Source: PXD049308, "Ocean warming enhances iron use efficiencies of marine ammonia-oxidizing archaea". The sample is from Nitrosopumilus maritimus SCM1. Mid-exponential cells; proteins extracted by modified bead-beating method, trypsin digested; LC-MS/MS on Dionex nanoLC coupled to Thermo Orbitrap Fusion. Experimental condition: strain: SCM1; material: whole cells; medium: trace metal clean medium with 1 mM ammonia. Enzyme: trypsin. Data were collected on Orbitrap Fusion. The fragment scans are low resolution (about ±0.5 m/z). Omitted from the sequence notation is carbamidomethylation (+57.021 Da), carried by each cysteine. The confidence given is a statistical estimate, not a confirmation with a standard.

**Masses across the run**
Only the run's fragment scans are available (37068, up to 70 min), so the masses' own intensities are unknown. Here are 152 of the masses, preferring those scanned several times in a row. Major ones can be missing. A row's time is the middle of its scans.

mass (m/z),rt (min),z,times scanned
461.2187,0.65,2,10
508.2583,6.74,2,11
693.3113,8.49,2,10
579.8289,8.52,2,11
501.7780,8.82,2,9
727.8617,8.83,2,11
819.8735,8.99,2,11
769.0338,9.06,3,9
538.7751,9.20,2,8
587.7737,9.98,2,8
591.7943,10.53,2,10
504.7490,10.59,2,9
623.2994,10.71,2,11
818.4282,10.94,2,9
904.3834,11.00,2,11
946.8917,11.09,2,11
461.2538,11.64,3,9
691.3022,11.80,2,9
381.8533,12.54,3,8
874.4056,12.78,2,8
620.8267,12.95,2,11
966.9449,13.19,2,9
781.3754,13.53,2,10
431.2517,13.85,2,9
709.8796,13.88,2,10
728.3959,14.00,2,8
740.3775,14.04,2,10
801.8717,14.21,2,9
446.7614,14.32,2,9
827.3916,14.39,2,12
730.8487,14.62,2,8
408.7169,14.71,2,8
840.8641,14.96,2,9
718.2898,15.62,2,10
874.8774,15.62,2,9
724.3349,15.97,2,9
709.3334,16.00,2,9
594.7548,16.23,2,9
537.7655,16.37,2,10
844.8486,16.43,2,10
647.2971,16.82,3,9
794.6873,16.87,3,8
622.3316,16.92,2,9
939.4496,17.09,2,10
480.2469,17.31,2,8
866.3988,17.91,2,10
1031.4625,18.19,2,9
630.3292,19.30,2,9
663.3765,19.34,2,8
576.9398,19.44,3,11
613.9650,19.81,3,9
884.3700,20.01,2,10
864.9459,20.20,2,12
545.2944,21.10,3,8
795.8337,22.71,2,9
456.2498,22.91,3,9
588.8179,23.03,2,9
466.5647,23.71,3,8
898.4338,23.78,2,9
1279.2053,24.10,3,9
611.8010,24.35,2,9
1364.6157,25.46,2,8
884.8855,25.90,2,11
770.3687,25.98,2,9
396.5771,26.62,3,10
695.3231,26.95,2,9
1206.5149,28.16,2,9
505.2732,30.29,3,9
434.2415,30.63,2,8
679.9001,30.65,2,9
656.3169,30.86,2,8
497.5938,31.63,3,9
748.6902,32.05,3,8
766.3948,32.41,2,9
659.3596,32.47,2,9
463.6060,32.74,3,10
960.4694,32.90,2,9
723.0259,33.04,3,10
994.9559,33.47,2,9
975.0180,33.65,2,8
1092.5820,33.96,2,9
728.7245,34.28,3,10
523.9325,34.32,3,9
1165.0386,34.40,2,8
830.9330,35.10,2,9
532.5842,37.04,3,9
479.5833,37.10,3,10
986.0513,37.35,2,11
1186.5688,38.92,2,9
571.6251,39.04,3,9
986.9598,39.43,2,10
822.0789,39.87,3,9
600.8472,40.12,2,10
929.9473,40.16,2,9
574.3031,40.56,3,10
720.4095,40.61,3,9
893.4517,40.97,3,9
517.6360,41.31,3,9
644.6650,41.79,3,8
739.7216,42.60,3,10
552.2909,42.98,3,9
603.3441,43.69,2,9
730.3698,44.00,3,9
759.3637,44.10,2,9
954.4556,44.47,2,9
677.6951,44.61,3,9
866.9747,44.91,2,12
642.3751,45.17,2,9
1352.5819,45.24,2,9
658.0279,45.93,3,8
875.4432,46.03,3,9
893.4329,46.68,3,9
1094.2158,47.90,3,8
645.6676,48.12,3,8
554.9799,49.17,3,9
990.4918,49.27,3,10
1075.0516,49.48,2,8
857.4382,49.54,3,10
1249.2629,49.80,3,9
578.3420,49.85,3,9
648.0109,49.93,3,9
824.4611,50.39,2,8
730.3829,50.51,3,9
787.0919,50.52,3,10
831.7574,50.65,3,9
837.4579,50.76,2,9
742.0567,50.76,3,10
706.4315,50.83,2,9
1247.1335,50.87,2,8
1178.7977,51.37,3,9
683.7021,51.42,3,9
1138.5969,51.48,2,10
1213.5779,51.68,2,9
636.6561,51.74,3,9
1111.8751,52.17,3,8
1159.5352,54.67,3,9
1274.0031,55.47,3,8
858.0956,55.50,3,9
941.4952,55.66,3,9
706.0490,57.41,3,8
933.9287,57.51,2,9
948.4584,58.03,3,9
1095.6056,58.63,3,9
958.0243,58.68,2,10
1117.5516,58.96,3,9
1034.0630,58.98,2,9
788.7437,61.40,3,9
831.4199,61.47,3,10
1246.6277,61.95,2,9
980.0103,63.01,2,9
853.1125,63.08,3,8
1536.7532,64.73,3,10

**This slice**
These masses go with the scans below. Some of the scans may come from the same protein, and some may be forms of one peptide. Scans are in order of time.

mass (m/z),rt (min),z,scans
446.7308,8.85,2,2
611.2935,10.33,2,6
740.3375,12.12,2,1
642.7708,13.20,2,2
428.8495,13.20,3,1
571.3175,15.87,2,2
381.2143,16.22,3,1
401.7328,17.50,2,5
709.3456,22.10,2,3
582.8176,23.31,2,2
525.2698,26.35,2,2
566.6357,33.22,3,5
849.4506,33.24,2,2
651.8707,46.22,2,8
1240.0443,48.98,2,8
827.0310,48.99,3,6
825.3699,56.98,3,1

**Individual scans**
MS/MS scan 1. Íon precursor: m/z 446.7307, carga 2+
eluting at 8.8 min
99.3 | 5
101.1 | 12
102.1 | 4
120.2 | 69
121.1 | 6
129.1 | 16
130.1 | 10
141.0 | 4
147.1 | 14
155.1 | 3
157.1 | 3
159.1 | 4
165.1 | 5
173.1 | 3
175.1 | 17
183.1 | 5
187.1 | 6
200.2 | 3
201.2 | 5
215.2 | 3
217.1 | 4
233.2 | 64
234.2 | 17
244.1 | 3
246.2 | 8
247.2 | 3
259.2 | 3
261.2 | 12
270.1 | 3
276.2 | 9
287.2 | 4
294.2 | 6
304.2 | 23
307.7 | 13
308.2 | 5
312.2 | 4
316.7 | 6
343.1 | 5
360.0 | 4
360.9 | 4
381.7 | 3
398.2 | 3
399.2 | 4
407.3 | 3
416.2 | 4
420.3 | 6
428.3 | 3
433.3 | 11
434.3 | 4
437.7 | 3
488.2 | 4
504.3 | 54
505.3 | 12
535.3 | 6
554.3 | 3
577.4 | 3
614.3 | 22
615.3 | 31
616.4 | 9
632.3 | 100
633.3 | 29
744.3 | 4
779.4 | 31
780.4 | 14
What it could be:
* LFQAEER (0.99)
Peaks accounted for: y5 = 632.3 | imm. F = 120.2 | a2 = 233.2 | y4 = 504.3 | y6 = 779.4 | y5-17 = 615.3 | y5 iso1 = 633.3 | y2 = 304.2 | y5-18 = 614.3 | y1 = 175.1 | y6 iso1 = 780.4 | y5-18(2+) = 307.7 | b2 = 261.2 | y4 iso1 = 505.3 | y3 = 433.3 | y5-17 iso1 = 616.4 | y5(2+) = 316.7 | y2-17 = 287.2 | y3-17 = 416.2 | y3 iso1 = 434.3 | y1-18 = 157.1

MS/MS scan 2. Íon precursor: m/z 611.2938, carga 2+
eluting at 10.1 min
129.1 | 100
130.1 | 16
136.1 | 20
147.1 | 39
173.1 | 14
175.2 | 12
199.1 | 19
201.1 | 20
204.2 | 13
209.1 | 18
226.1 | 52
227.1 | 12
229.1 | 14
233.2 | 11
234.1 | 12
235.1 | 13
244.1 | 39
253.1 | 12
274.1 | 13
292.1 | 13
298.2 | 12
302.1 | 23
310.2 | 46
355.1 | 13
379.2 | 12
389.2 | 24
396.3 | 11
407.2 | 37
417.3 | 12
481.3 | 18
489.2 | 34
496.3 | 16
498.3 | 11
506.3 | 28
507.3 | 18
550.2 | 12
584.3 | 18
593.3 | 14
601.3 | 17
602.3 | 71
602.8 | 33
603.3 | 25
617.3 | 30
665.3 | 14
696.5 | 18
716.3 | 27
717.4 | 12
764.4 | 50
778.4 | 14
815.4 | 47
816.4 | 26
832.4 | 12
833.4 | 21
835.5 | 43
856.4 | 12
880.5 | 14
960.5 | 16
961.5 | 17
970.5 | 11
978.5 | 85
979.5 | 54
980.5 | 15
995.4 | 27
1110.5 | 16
What it could be:
* DKYVDQYYK (0.99)
Peaks accounted for: y1-18 = 129.1 | y7 = 978.5 | precursor-18(2+) = 602.3 | y7 iso1 = 979.5 | b2-18 = 226.1 | y6 = 815.4 | y2 = 310.2 | b2 = 244.1 | y1 = 147.1 | b3 = 407.2 | b4 = 506.3 | y5 = 716.3 | y6 iso1 = 816.4 | b3-18 = 389.2 | imm. Y = 136.1 | y4-17 = 584.3 | y4 = 601.3 | y7-18 = 960.5 | a5 = 593.3 | y5 iso1 = 717.4 | a3 = 379.2

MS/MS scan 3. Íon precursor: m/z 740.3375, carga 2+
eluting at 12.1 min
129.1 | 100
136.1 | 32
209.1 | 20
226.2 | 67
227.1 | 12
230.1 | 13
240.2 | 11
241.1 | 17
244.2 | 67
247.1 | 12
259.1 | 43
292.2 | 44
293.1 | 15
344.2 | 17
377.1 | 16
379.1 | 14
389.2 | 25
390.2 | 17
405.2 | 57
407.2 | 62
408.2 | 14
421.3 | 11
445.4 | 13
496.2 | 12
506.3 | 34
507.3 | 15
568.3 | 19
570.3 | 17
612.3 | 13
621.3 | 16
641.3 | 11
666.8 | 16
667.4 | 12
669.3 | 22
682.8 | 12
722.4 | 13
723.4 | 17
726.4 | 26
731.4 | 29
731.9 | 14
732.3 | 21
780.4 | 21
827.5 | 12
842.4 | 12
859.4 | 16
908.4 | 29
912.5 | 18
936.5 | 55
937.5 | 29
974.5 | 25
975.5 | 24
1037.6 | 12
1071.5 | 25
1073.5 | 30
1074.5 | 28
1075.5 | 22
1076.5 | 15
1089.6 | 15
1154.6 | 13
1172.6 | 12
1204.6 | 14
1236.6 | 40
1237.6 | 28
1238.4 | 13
Against scan 2, this peptide measures about 258.09 Da heavier. The peaks in common include scan 2's b2, b3 and b4. Shifted by that mass: that scan's y1 to 405.2 (y3 here), y2 to 568.3 (y4 here), y4 to 859.4 (y6 here), y5 to 974.5 (y7 here), y6 to 1073.5 (y8 here).
What it could be:
* DKYVDQYYKEE (0.99)
Peaks accounted for: b2 = 244.2 | b2-18 = 226.2 | b3 = 407.2 | y3 = 405.2 | y2-18 = 259.1 | y9 = 1236.6 | b4 = 506.3 | imm. Y = 136.1 | y8 = 1073.5 | y9 iso1 = 1237.6 | b3-18 = 389.2 | y7 = 974.5 | y4 = 568.3 | b7 = 912.5 | b5 = 621.3 | y6 = 859.4 | b4 iso1 = 507.3 | a3 = 379.1 | b3 iso1 = 408.2 | y6-17 = 842.4 | y10(2+) = 682.8

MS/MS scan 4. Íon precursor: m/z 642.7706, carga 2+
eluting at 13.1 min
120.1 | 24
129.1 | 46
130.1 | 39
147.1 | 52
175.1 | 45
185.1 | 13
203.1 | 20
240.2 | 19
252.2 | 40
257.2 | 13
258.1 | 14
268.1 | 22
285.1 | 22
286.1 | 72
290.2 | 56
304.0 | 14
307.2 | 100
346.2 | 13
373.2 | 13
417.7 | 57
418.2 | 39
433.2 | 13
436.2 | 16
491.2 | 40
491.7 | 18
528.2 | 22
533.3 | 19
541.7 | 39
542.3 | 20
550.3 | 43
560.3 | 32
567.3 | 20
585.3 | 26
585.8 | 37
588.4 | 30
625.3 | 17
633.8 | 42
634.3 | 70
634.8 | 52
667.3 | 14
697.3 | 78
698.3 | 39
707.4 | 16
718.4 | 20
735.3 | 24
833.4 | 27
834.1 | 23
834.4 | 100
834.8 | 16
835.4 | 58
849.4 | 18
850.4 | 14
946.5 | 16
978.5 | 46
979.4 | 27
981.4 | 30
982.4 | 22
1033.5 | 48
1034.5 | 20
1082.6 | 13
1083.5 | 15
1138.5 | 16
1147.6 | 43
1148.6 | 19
What it could be:
* DSTFHFNECK (0.99)
Peaks accounted for: y6 = 834.4 | y2 = 307.2 | y5 = 697.3 | b3-18 = 286.1 | y6(2+) = 417.7 | y1 = 147.1 | y1-18 = 129.1 | b8 = 978.5 | a2 = 175.1 | y4 = 550.3 | precursor-18(2+) = 633.8 | y7(2+) = 491.2 | y5 iso1 = 698.3 | y8(2+) = 541.7 | y7 = 981.4 | b5 = 588.4 | b8 iso1 = 979.4 | y9(2+) = 585.3 | b6 = 735.3 | imm. F = 120.1 | y7 iso1 = 982.4 | b2 = 203.1 | b7 = 849.4 | b9 = 1138.5 | y3 = 436.2 | b3 = 304.0 | b4-18 = 433.2 | y8 = 1082.6 | b2-18 = 185.1

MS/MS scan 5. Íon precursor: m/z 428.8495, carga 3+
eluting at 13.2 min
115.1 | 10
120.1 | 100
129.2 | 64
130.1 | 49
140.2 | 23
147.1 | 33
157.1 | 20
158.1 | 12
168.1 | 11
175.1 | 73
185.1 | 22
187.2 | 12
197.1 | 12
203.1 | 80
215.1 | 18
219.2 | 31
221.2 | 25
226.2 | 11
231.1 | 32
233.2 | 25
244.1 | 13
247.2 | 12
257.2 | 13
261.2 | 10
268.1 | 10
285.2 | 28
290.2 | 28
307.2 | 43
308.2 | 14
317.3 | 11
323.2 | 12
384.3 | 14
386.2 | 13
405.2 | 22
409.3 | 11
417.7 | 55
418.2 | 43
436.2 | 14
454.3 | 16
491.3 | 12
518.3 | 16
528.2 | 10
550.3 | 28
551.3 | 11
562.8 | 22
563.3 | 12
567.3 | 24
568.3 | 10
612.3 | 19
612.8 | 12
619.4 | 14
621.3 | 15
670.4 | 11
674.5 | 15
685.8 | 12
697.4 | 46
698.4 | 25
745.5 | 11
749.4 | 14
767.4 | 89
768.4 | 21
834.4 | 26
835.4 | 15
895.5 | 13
Same neutral mass as scan 4, in a different charge state and at about the same time. Shared peaks include that scan's y1, y2, y3, y4, y5, y6, y6(2+) and y7(2+).
What it could be:
* DSTFHFNECK (0.99)
Peaks accounted for: imm. F = 120.1 | b2 = 203.1 | a2 = 175.1 | y1-18 = 129.2 | y6(2+) = 417.7 | y5 = 697.4 | y2 = 307.2 | y1 = 147.1 | y2-17 = 290.2 | y4 = 550.3 | y6 = 834.4 | y5 iso1 = 698.4 | b2-18 = 185.1 | y6 iso1 = 835.4 | y3 = 436.2 | y7(2+) = 491.3 | y4 iso1 = 551.3

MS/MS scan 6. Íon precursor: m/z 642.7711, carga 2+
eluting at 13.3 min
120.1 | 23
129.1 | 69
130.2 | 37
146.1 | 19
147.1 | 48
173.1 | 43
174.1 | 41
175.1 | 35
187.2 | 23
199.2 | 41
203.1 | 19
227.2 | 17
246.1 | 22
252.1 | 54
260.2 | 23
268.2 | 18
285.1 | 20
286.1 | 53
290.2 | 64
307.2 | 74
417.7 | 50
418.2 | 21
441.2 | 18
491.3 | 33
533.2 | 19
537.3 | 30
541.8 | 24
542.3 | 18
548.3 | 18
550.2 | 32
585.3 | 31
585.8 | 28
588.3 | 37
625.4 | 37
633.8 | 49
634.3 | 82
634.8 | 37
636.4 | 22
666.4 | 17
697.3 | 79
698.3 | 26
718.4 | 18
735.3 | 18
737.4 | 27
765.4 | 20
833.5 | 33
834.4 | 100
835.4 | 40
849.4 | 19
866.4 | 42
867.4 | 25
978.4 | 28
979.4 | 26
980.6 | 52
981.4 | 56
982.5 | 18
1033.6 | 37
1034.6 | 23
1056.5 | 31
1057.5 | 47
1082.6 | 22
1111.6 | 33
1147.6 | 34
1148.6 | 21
The same neutral mass as scan 5, in a different charge state and at about the same time. Recurring here: that scan's b2, y1, y2, y4, y5, y6, y6(2+) and y7(2+).
What it could be:
* DSTFHFNECK (0.99)
Peaks accounted for: y6 = 834.4 | y5 = 697.3 | y2 = 307.2 | y1-18 = 129.1 | y7 = 981.4 | b3-18 = 286.1 | y6(2+) = 417.7 | precursor-18(2+) = 633.8 | y1 = 147.1 | y6 iso1 = 835.4 | b5 = 588.3 | y7(2+) = 491.3 | y4 = 550.2 | y9(2+) = 585.3 | b8 = 978.4 | y5 iso1 = 698.3 | y8(2+) = 541.8 | imm. F = 120.1 | y8 = 1082.6 | y4-17 = 533.2 | b2 = 203.1 | b7 = 849.4 | b6 = 735.3 | y7 iso1 = 982.5

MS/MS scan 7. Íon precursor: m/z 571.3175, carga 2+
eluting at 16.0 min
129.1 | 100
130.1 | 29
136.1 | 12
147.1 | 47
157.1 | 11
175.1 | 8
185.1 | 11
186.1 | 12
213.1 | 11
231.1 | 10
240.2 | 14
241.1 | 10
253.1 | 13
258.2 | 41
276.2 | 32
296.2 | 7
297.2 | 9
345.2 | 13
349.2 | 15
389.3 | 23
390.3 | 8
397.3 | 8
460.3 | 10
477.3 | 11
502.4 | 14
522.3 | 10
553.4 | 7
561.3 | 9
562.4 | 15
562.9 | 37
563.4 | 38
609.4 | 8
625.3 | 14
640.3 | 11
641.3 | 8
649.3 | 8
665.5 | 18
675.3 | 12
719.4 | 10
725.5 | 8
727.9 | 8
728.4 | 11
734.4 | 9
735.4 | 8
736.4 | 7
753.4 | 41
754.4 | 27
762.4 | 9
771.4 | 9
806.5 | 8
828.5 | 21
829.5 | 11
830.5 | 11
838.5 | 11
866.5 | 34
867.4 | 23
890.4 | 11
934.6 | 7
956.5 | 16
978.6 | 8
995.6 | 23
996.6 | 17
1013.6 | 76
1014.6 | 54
What it could be:
* KGQYYLLEK (0.99)
Peaks accounted for: y1-18 = 129.1 | y8 = 1013.6 | y8 iso1 = 1014.6 | y1 = 147.1 | y2-18 = 258.2 | b6 = 753.4 | b7 = 866.5 | y2 = 276.2 | b8 = 995.6 | y3 = 389.3 | b7 iso1 = 867.4 | y6 = 828.5 | y5 = 665.5 | y7 = 956.5 | precursor-18(2+) = 562.4 | y4 = 502.4 | imm. Y = 136.1 | b2 = 186.1 | b4 = 477.3 | a7 = 838.5 | y6 iso1 = 829.5 | b5 = 640.3 | b4-17 = 460.3 | b3-17 = 297.2 | y3 iso1 = 390.3 | b8-17 = 978.6 | a6 = 725.5 | b3-18 = 296.2

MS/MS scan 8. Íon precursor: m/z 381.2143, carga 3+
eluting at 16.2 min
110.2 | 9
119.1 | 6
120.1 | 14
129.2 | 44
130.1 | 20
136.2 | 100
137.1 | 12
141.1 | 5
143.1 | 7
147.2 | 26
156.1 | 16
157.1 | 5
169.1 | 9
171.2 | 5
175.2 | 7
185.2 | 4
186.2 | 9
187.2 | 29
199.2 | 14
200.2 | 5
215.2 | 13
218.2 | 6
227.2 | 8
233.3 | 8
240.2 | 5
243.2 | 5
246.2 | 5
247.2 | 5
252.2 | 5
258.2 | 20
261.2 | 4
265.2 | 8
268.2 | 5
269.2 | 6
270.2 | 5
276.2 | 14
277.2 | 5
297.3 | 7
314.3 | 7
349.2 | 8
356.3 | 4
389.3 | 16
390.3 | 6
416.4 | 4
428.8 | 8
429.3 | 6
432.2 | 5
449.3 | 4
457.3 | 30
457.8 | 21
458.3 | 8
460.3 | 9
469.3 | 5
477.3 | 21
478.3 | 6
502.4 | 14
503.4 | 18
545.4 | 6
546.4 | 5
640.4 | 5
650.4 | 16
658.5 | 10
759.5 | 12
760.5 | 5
The same neutral mass as scan 7, in a different charge state and at about the same time. Shared peaks include that scan's b2, b4, b5, y1, y2, y3 and y4.
What it could be:
* KGQYYLLEK (0.99)
Peaks accounted for: imm. Y = 136.2 | y1-18 = 129.2 | y1 = 147.2 | b4 = 477.3 | y2-18 = 258.2 | y3 = 389.3 | y2 = 276.2 | y4 = 502.4 | b4-17 = 460.3 | b2-17 = 169.1 | b2 = 186.2 | b3 = 314.3 | b3-17 = 297.3 | b4 iso1 = 478.3 | b5 = 640.4

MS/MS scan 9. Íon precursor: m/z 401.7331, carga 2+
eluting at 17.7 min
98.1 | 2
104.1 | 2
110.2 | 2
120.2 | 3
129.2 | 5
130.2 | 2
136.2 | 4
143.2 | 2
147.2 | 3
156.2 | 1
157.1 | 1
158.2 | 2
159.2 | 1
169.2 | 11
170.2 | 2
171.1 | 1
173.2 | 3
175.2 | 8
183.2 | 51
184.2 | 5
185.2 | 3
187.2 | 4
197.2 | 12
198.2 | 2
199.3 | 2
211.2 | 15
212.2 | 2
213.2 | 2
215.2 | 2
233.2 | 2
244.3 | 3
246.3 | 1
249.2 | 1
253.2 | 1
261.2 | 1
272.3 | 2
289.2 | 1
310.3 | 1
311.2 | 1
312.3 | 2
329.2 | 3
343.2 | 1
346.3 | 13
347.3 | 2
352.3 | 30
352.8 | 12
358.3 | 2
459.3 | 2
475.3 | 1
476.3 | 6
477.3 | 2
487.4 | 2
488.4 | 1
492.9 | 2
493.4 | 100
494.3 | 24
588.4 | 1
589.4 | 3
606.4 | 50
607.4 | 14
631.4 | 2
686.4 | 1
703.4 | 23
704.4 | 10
What it could be:
* VPIFGNR (0.99)
Peaks accounted for: y4 = 493.4 | y5 = 606.4 | y6(2+) = 352.3 | y4 iso1 = 494.3 | y6 = 703.4 | y5 iso1 = 607.4 | y3 = 346.3 | b2 = 197.2 | a2 = 169.2 | y6 iso1 = 704.4 | y1 = 175.2 | y4-17 = 476.3 | imm. F = 120.2 | y5-17 = 589.4 | y3-17 = 329.2 | y2-17 = 272.3 | y4-17 iso1 = 477.3

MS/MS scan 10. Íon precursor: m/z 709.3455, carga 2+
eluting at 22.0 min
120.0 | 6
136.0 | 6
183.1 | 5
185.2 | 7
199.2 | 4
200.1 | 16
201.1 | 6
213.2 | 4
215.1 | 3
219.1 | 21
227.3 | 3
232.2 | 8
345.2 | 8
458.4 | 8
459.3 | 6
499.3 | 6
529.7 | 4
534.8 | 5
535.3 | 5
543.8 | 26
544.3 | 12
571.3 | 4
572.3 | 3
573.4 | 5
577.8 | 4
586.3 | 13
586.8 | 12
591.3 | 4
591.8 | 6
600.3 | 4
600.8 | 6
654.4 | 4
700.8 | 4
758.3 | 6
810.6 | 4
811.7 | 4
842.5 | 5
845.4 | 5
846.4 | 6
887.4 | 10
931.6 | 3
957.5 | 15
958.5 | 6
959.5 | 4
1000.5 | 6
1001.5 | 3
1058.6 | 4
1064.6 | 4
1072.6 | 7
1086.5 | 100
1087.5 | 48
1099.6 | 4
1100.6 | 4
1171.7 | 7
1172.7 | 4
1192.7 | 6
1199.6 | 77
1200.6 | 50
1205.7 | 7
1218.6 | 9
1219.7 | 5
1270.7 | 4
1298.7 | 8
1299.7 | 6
What it could be:
* AQEEDRLDEIVT (0.99)
Peaks accounted for: b9 = 1086.5 | b10 = 1199.6 | b10 iso1 = 1200.6 | b9 iso1 = 1087.5 | b9(2+) = 543.8 | y2 = 219.1 | b2 = 200.1 | b8 = 957.5 | y10 = 1218.6 | b11 = 1298.7 | a10 = 1171.7 | y9-17 = 1072.6 | y1 = 120.0 | b11 iso1 = 1299.7 | b8 iso1 = 958.5 | y10 iso1 = 1219.7 | b2-17 = 183.1 | b7 = 842.5 | b5 = 573.4 | a9 = 1058.6 | a11 = 1270.7

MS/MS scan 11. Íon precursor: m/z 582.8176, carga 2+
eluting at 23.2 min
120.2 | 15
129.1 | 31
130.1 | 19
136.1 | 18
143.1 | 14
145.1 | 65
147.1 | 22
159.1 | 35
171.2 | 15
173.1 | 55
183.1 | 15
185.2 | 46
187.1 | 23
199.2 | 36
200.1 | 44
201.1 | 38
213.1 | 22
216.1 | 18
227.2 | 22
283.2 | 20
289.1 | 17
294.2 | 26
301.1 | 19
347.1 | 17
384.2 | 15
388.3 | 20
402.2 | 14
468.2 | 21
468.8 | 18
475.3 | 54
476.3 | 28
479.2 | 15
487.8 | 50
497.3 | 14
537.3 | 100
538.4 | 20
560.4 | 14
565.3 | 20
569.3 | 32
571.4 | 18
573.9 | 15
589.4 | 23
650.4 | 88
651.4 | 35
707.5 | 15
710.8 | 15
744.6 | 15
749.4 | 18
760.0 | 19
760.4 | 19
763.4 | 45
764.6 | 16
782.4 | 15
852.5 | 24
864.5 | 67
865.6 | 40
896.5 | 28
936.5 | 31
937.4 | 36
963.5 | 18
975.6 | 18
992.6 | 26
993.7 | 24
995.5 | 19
What it could be:
* TAQTLIGGEFK (0.99)
Peaks accounted for: y5 = 537.3 | y6 = 650.4 | y8 = 864.5 | a2 = 145.1 | b2 = 173.1 | y7 = 763.4 | y8 iso1 = 865.6 | y6 iso1 = 651.4 | y1-18 = 129.1 | y9 = 992.6 | y2 = 294.2 | y1 = 147.1 | y5 iso1 = 538.4 | b3-18 = 283.2 | b3 = 301.1 | y9-17 = 975.6 | y7 iso1 = 764.6 | precursor-18(2+) = 573.9 | b4-18 = 384.2 | imm. F = 120.2 | b5-18 = 497.3 | b4 = 402.2

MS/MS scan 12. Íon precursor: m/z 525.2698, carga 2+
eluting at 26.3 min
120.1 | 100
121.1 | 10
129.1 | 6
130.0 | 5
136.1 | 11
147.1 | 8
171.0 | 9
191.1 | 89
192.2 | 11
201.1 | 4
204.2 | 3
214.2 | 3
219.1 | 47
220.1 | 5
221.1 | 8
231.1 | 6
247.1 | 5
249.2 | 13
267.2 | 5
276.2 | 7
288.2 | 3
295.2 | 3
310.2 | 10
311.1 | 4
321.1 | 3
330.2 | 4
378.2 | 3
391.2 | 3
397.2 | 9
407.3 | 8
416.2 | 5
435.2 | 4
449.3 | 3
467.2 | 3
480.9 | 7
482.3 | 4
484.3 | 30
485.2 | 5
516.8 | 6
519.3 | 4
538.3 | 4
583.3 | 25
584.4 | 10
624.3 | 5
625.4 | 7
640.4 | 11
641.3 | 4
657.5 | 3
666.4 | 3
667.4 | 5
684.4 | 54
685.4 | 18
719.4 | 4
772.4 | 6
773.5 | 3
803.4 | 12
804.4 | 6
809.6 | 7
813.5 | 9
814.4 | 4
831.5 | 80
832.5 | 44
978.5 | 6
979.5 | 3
What it could be:
* AFFTVSSYK (0.99)
Peaks accounted for: imm. F = 120.1 | a2 = 191.1 | y7 = 831.5 | y6 = 684.4 | b2 = 219.1 | y7 iso1 = 832.5 | y4 = 484.3 | y5 = 583.3 | y6 iso1 = 685.4 | imm. Y = 136.1 | y5 iso1 = 584.4 | y2 = 310.2 | y3 = 397.2 | y7-18 = 813.5 | y1 = 147.1 | a6 = 625.4 | y1-18 = 129.1 | y8 = 978.5 | y6-17 = 667.4 | y4 iso1 = 485.2 | a5 = 538.3 | b2-18 = 201.1 | b4-18 = 449.3 | y8 iso1 = 979.5 | y6-18 = 666.4

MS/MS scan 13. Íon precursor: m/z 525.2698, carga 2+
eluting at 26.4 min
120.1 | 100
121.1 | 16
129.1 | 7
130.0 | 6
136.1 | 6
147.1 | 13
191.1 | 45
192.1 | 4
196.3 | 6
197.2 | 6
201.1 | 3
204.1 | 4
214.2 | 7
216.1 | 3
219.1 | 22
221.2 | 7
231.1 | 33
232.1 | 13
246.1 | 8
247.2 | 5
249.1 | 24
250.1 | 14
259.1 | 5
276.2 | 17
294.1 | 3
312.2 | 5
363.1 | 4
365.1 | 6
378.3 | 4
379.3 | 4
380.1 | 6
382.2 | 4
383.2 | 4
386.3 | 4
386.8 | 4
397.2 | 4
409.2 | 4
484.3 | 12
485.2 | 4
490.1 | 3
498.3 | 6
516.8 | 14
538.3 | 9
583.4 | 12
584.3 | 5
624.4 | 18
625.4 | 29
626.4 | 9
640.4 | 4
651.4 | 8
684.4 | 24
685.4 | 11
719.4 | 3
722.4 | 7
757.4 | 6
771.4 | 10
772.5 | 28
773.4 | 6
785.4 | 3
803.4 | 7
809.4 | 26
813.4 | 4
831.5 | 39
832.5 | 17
The same precursor as scan 12 and at about the same time. Shared peaks include that scan's b2, y1, y3, y4, y5, y6 and y7.
What it could be:
* AFFTVSSYK (0.99)
Peaks accounted for: imm. F = 120.1 | a2 = 191.1 | y7 = 831.5 | a6 = 625.4 | y6 = 684.4 | b2 = 219.1 | y7 iso1 = 832.5 | y1 = 147.1 | y4 = 484.3 | y5 = 583.4 | y6 iso1 = 685.4 | b7-18 = 722.4 | y1-18 = 129.1 | imm. Y = 136.1 | y3-17 = 380.1 | y5 iso1 = 584.3 | y3-18 = 379.3 | y7-18 = 813.4 | y4 iso1 = 485.2 | y3 = 397.2 | b2-18 = 201.1

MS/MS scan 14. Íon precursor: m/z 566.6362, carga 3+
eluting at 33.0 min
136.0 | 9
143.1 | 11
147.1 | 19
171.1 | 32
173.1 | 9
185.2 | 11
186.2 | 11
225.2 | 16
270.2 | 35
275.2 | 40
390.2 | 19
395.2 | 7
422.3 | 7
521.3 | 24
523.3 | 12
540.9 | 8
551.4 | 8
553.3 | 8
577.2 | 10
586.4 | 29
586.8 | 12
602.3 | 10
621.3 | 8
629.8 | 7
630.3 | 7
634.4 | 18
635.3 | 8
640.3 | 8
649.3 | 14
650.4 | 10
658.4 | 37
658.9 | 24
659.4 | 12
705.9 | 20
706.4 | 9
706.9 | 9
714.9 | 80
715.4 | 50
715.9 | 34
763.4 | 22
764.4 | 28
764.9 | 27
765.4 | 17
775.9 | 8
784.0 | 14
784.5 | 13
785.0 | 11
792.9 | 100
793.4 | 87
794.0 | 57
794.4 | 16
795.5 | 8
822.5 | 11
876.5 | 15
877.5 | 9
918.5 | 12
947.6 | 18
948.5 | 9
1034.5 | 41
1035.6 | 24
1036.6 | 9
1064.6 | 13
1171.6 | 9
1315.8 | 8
What it could be:
* IGVLGSHSALEIMDGAK (0.99)
Peaks accounted for: y16(2+) = 792.9 | y14(2+) = 714.9 | y10 = 1034.5 | y3 = 275.2 | y13(2+) = 658.4 | b3 = 270.2 | b2 = 171.1 | y11(2+) = 586.4 | y15(2+) = 764.4 | y10 iso1 = 1035.6 | y5 = 521.3 | y7 = 763.4 | y14-18(2+) = 705.9 | y1 = 147.1 | y4 = 390.2 | y6 = 634.4 | y9 = 947.6 | y8 = 876.5 | y16-18(2+) = 784.0 | y13-18(2+) = 649.3 | b11 = 1064.6 | a2 = 143.1 | b9 = 822.5 | y8 iso1 = 877.5 | y11 = 1171.6 | y9 iso1 = 948.5 | y13 = 1315.8 | y6 iso1 = 635.3 | y12(2+) = 629.8 | b5-18 = 422.3

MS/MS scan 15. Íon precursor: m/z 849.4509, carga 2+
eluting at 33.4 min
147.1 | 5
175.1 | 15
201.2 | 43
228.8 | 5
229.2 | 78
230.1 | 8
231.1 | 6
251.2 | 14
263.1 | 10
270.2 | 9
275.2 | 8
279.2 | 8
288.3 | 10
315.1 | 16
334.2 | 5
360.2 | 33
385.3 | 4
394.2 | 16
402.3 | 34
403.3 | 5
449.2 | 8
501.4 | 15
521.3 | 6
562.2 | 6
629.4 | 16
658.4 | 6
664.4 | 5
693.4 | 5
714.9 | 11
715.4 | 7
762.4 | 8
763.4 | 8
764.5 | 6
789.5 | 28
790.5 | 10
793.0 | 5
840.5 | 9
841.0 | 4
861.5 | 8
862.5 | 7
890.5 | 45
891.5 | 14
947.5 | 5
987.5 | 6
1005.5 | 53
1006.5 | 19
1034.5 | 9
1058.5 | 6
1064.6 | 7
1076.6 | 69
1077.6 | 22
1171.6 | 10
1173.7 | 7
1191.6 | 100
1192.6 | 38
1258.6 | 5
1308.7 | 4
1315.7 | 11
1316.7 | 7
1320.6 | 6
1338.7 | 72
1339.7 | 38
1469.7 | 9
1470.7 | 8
The same neutral mass as scan 14, in a different charge state and at about the same time. Recurring here: that scan's y7, y9, y10, y11, y13, y13(2+), y14(2+) and y16(2+).
What it could be:
* IGVLGSHSALEIMDGAK (0.99)
Peaks accounted for: y2-17 = 201.2 | y14(2+) = 714.9 | y13 = 1315.7 | y11 = 1171.6 | precursor-18(2+) = 840.5 | y10 = 1034.5 | b3 = 270.2 | y7 = 763.4 | y3 = 275.2 | b11 = 1064.6 | y13 iso1 = 1316.7 | y13(2+) = 658.4 | y5 = 521.3 | y12 = 1258.6 | y9 = 947.5 | b7 = 664.4 | y16(2+) = 793.0 | y1 = 147.1 | b13 = 1308.7

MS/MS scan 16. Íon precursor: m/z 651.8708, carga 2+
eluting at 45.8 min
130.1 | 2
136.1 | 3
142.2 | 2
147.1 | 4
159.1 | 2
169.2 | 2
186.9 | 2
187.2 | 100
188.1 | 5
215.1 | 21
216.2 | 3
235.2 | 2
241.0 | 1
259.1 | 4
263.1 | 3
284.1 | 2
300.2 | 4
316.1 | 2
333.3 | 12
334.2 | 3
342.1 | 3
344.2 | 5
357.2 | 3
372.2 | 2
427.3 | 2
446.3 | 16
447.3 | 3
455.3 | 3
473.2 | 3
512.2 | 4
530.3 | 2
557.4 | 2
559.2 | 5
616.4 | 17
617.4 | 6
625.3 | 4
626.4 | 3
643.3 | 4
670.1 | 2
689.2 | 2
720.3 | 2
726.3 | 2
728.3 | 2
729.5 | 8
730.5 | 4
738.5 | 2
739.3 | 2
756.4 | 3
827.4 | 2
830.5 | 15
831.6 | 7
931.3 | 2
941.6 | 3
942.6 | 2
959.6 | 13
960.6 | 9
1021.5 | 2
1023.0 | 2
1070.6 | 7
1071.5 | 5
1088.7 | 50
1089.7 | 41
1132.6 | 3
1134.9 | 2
What it could be:
* TIEETLGILWK (0.99)
Peaks accounted for: a2 = 187.2 | y9 = 1088.7 | y9 iso1 = 1089.7 | b2 = 215.1 | y5 = 616.4 | y3 = 446.3 | y7 = 830.5 | y8 = 959.6 | y2 = 333.3 | y8 iso1 = 960.6 | y6 = 729.5 | y7 iso1 = 831.6 | y9-18 = 1070.6 | y5 iso1 = 617.4 | b3 = 344.2 | y6 iso1 = 730.5 | y1 = 147.1 | y3 iso1 = 447.3 | b4 = 473.2 | y8-18 = 941.6 | b4-18 = 455.3 | y1-17 = 130.1 | imm. W = 159.1

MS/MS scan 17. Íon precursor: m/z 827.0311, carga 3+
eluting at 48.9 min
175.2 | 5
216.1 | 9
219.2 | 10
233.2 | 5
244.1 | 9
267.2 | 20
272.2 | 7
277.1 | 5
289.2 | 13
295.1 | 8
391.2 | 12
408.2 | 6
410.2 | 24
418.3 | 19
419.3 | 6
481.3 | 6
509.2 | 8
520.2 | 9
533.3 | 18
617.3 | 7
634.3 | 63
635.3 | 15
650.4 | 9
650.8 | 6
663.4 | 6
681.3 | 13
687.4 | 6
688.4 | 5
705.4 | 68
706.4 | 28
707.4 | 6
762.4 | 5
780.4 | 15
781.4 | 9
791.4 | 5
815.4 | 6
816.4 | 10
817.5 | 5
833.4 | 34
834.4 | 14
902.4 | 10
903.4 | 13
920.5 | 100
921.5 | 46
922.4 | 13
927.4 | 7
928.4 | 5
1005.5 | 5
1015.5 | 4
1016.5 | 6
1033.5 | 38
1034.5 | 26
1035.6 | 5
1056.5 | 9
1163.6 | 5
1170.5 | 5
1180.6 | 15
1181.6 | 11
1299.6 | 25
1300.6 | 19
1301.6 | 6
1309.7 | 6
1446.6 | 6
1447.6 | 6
What it could be:
* YMDVGDVFENEFLSQATDENR (0.99)
Peaks accounted for: y8 = 920.5 | y6 = 705.4 | y5 = 634.3 | y8 iso1 = 921.5 | y9 = 1033.5 | y7 = 833.4 | y6 iso1 = 706.4 | y9 iso1 = 1034.5 | b11 = 1299.6 | b3 = 410.2 | a2 or y4(2+) = 267.2 | b11 iso1 = 1300.6 | y3 = 418.3 | y4 = 533.3 | y10 = 1180.6 | b7 = 780.4 | y5 iso1 = 635.3 | y7 iso1 = 834.4 | y2 = 289.2 | y8-17 = 903.4 | b6 = 681.3 | y10 iso1 = 1181.6 | y8-18 = 902.4 | y7-17 = 816.4 | b11(2+) = 650.4 | b9 = 1056.5 | b7 iso1 = 781.4 | b4 = 509.2 | b2 = 295.1 | y5-17 = 617.3 | y2-17 = 272.2 | b8 = 927.4 | y6-18 = 687.4 | y11 = 1309.7 | y9-17 = 1016.5 | a4 = 481.3 | b12 = 1446.6 | y3 iso1 = 419.3 | b12 iso1 = 1447.6 | b6-18 = 663.4 | y1 = 175.2 | b8 iso1 = 928.4 | y7-17 iso1 = 817.5 | b2-18 = 277.1 | b10 = 1170.5 | b7-18 = 762.4 | y10-17 = 1163.6 | y9-18 = 1015.5

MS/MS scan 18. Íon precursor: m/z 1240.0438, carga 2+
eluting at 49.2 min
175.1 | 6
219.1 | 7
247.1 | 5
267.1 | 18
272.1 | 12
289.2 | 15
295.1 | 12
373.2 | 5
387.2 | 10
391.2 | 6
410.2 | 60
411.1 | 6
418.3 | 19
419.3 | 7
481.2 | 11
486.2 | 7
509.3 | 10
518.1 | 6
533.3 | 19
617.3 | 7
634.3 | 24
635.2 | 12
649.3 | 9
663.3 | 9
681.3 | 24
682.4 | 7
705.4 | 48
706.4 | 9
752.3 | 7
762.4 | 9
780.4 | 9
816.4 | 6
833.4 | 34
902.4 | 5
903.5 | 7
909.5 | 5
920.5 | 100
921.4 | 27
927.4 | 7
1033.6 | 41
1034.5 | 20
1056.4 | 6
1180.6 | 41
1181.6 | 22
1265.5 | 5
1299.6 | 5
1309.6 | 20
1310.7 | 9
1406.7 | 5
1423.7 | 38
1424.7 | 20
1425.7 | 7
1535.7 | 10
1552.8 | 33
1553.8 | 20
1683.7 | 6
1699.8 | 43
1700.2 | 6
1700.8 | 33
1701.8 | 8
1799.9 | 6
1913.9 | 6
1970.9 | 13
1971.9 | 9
The same neutral mass as scan 17, in a different charge state and at about the same time. Recurring here: that scan's y4, y5, y6, y7, y8, y9, y10 and y11.
What it could be:
* YMDVGDVFENEFLSQATDENR (0.99)
Peaks accounted for: y8 = 920.5 | b3 = 410.2 | y6 = 705.4 | y14 = 1699.8 | y9 = 1033.6 | y10 = 1180.6 | y12 = 1423.7 | y7 = 833.4 | y13 = 1552.8 | y8 iso1 = 921.4 | y5 = 634.3 | b6 = 681.3 | y10 iso1 = 1181.6 | y13 iso1 = 1553.8 | y12 iso1 = 1424.7 | y9 iso1 = 1034.5 | y11 = 1309.6 | y4 = 533.3 | y3 = 418.3 | a2 = 267.1 | y2 = 289.2 | y17 = 1970.9 | y5 iso1 = 635.2 | y2-17 = 272.1 | b2 = 295.1 | a4 = 481.2 | b4 = 509.3 | y13-17 = 1535.7 | y6 iso1 = 706.4 | b6-18 = 663.3 | b7-18 = 762.4 | y17 iso1 = 1971.9 | y11 iso1 = 1310.7 | b7 = 780.4 | y3 iso1 = 419.3 | a7 = 752.3 | y8-17 = 903.5 | b6 iso1 = 682.4 | b8 = 927.4 | y5-17 = 617.3 | y1 = 175.1 | y16 = 1913.9 | y7-17 = 816.4 | b3 iso1 = 411.1 | b9 = 1056.4 | b8-18 = 909.5 | y8-18 = 902.4 | y12-17 = 1406.7 | b11 = 1299.6

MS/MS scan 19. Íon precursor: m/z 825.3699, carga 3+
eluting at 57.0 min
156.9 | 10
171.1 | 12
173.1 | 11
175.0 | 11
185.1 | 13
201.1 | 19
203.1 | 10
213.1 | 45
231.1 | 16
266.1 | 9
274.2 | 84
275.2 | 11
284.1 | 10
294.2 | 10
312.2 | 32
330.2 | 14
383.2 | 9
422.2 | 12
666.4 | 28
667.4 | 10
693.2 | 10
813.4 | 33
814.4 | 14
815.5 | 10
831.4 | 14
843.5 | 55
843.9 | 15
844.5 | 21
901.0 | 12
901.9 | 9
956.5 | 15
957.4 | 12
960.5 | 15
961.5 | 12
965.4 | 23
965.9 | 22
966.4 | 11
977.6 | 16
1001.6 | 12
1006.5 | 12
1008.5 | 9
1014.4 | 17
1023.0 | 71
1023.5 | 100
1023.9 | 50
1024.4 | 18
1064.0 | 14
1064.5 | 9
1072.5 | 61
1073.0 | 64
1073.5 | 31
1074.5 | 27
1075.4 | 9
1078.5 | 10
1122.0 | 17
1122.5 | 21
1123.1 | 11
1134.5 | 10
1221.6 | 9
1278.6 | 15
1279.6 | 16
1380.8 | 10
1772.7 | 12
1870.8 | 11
What it could be:
* TSFQEMTNTGVRTNEENIDCK (0.50)
Peaks accounted for: b9-17 = 1023.5 | y9 = 1122.5 | y10 = 1278.6 | y3 = 422.2 | b2-18 = 171.1 | y19-18(2+) = 1134.5

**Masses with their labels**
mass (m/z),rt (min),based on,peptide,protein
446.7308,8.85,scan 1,LFQAEER,IMP biosynthesis enzyme PurP domain protein (A9A5F5)
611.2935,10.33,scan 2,DKYVDQYYK,atpB
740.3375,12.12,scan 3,DKYVDQYYKEE,atpB
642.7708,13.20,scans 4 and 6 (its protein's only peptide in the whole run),DSTFHFNECK,Uncharacterized protein (A9A5T6) (rests on one peptide)
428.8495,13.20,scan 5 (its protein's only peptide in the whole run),DSTFHFNECK,Uncharacterized protein (A9A5T6) (rests on one peptide)
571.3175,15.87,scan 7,KGQYYLLEK,IMP biosynthesis enzyme PurP domain protein (A9A5F5)
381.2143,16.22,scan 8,KGQYYLLEK,IMP biosynthesis enzyme PurP domain protein (A9A5F5)
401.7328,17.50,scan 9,VPIFGNR,IMP biosynthesis enzyme PurP domain protein (A9A5F5)
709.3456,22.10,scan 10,AQEEDRLDEIVT,IMP biosynthesis enzyme PurP domain protein (A9A5F5)
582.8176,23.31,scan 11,TAQTLIGGEFK,Dehydrogenase (Flavoprotein)-like protein (A9A5W1)
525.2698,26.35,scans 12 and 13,AFFTVSSYK,IMP biosynthesis enzyme PurP domain protein (A9A5F5)
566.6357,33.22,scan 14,IGVLGSHSALEIMDGAK,IMP biosynthesis enzyme PurP domain protein (A9A5F5)
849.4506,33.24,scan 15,IGVLGSHSALEIMDGAK,IMP biosynthesis enzyme PurP domain protein (A9A5F5)
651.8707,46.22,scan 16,TIEETLGILWK,atpB
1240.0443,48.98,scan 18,YMDVGDVFENEFLSQATDENR,atpB
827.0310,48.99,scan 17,YMDVGDVFENEFLSQATDENR,atpB
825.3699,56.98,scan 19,TSFQEMTNTGVRTNEENIDCK (uncertain),"Dehydrogenase (Flavoprotein)-like protein (A9A5W1), if the peptide is right"

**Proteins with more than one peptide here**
- Scans 1, 7, 8, 9, 10, 12, 13, 14 and 15: 6 peptides of IMP biosynthesis enzyme PurP domain protein (Nmar_0770, A9A5F5). These scans cover residues 19-35, 109-115, 117-123, 127-135, 168-176 and 352-363 of its 363 residues.
- Scans 2, 3, 16, 17 and 18: 4 peptides of A-type ATP synthase subunit B (atpB, A9A2Q9). These scans cover residues 405-436 and 451-461 of its 461 residues.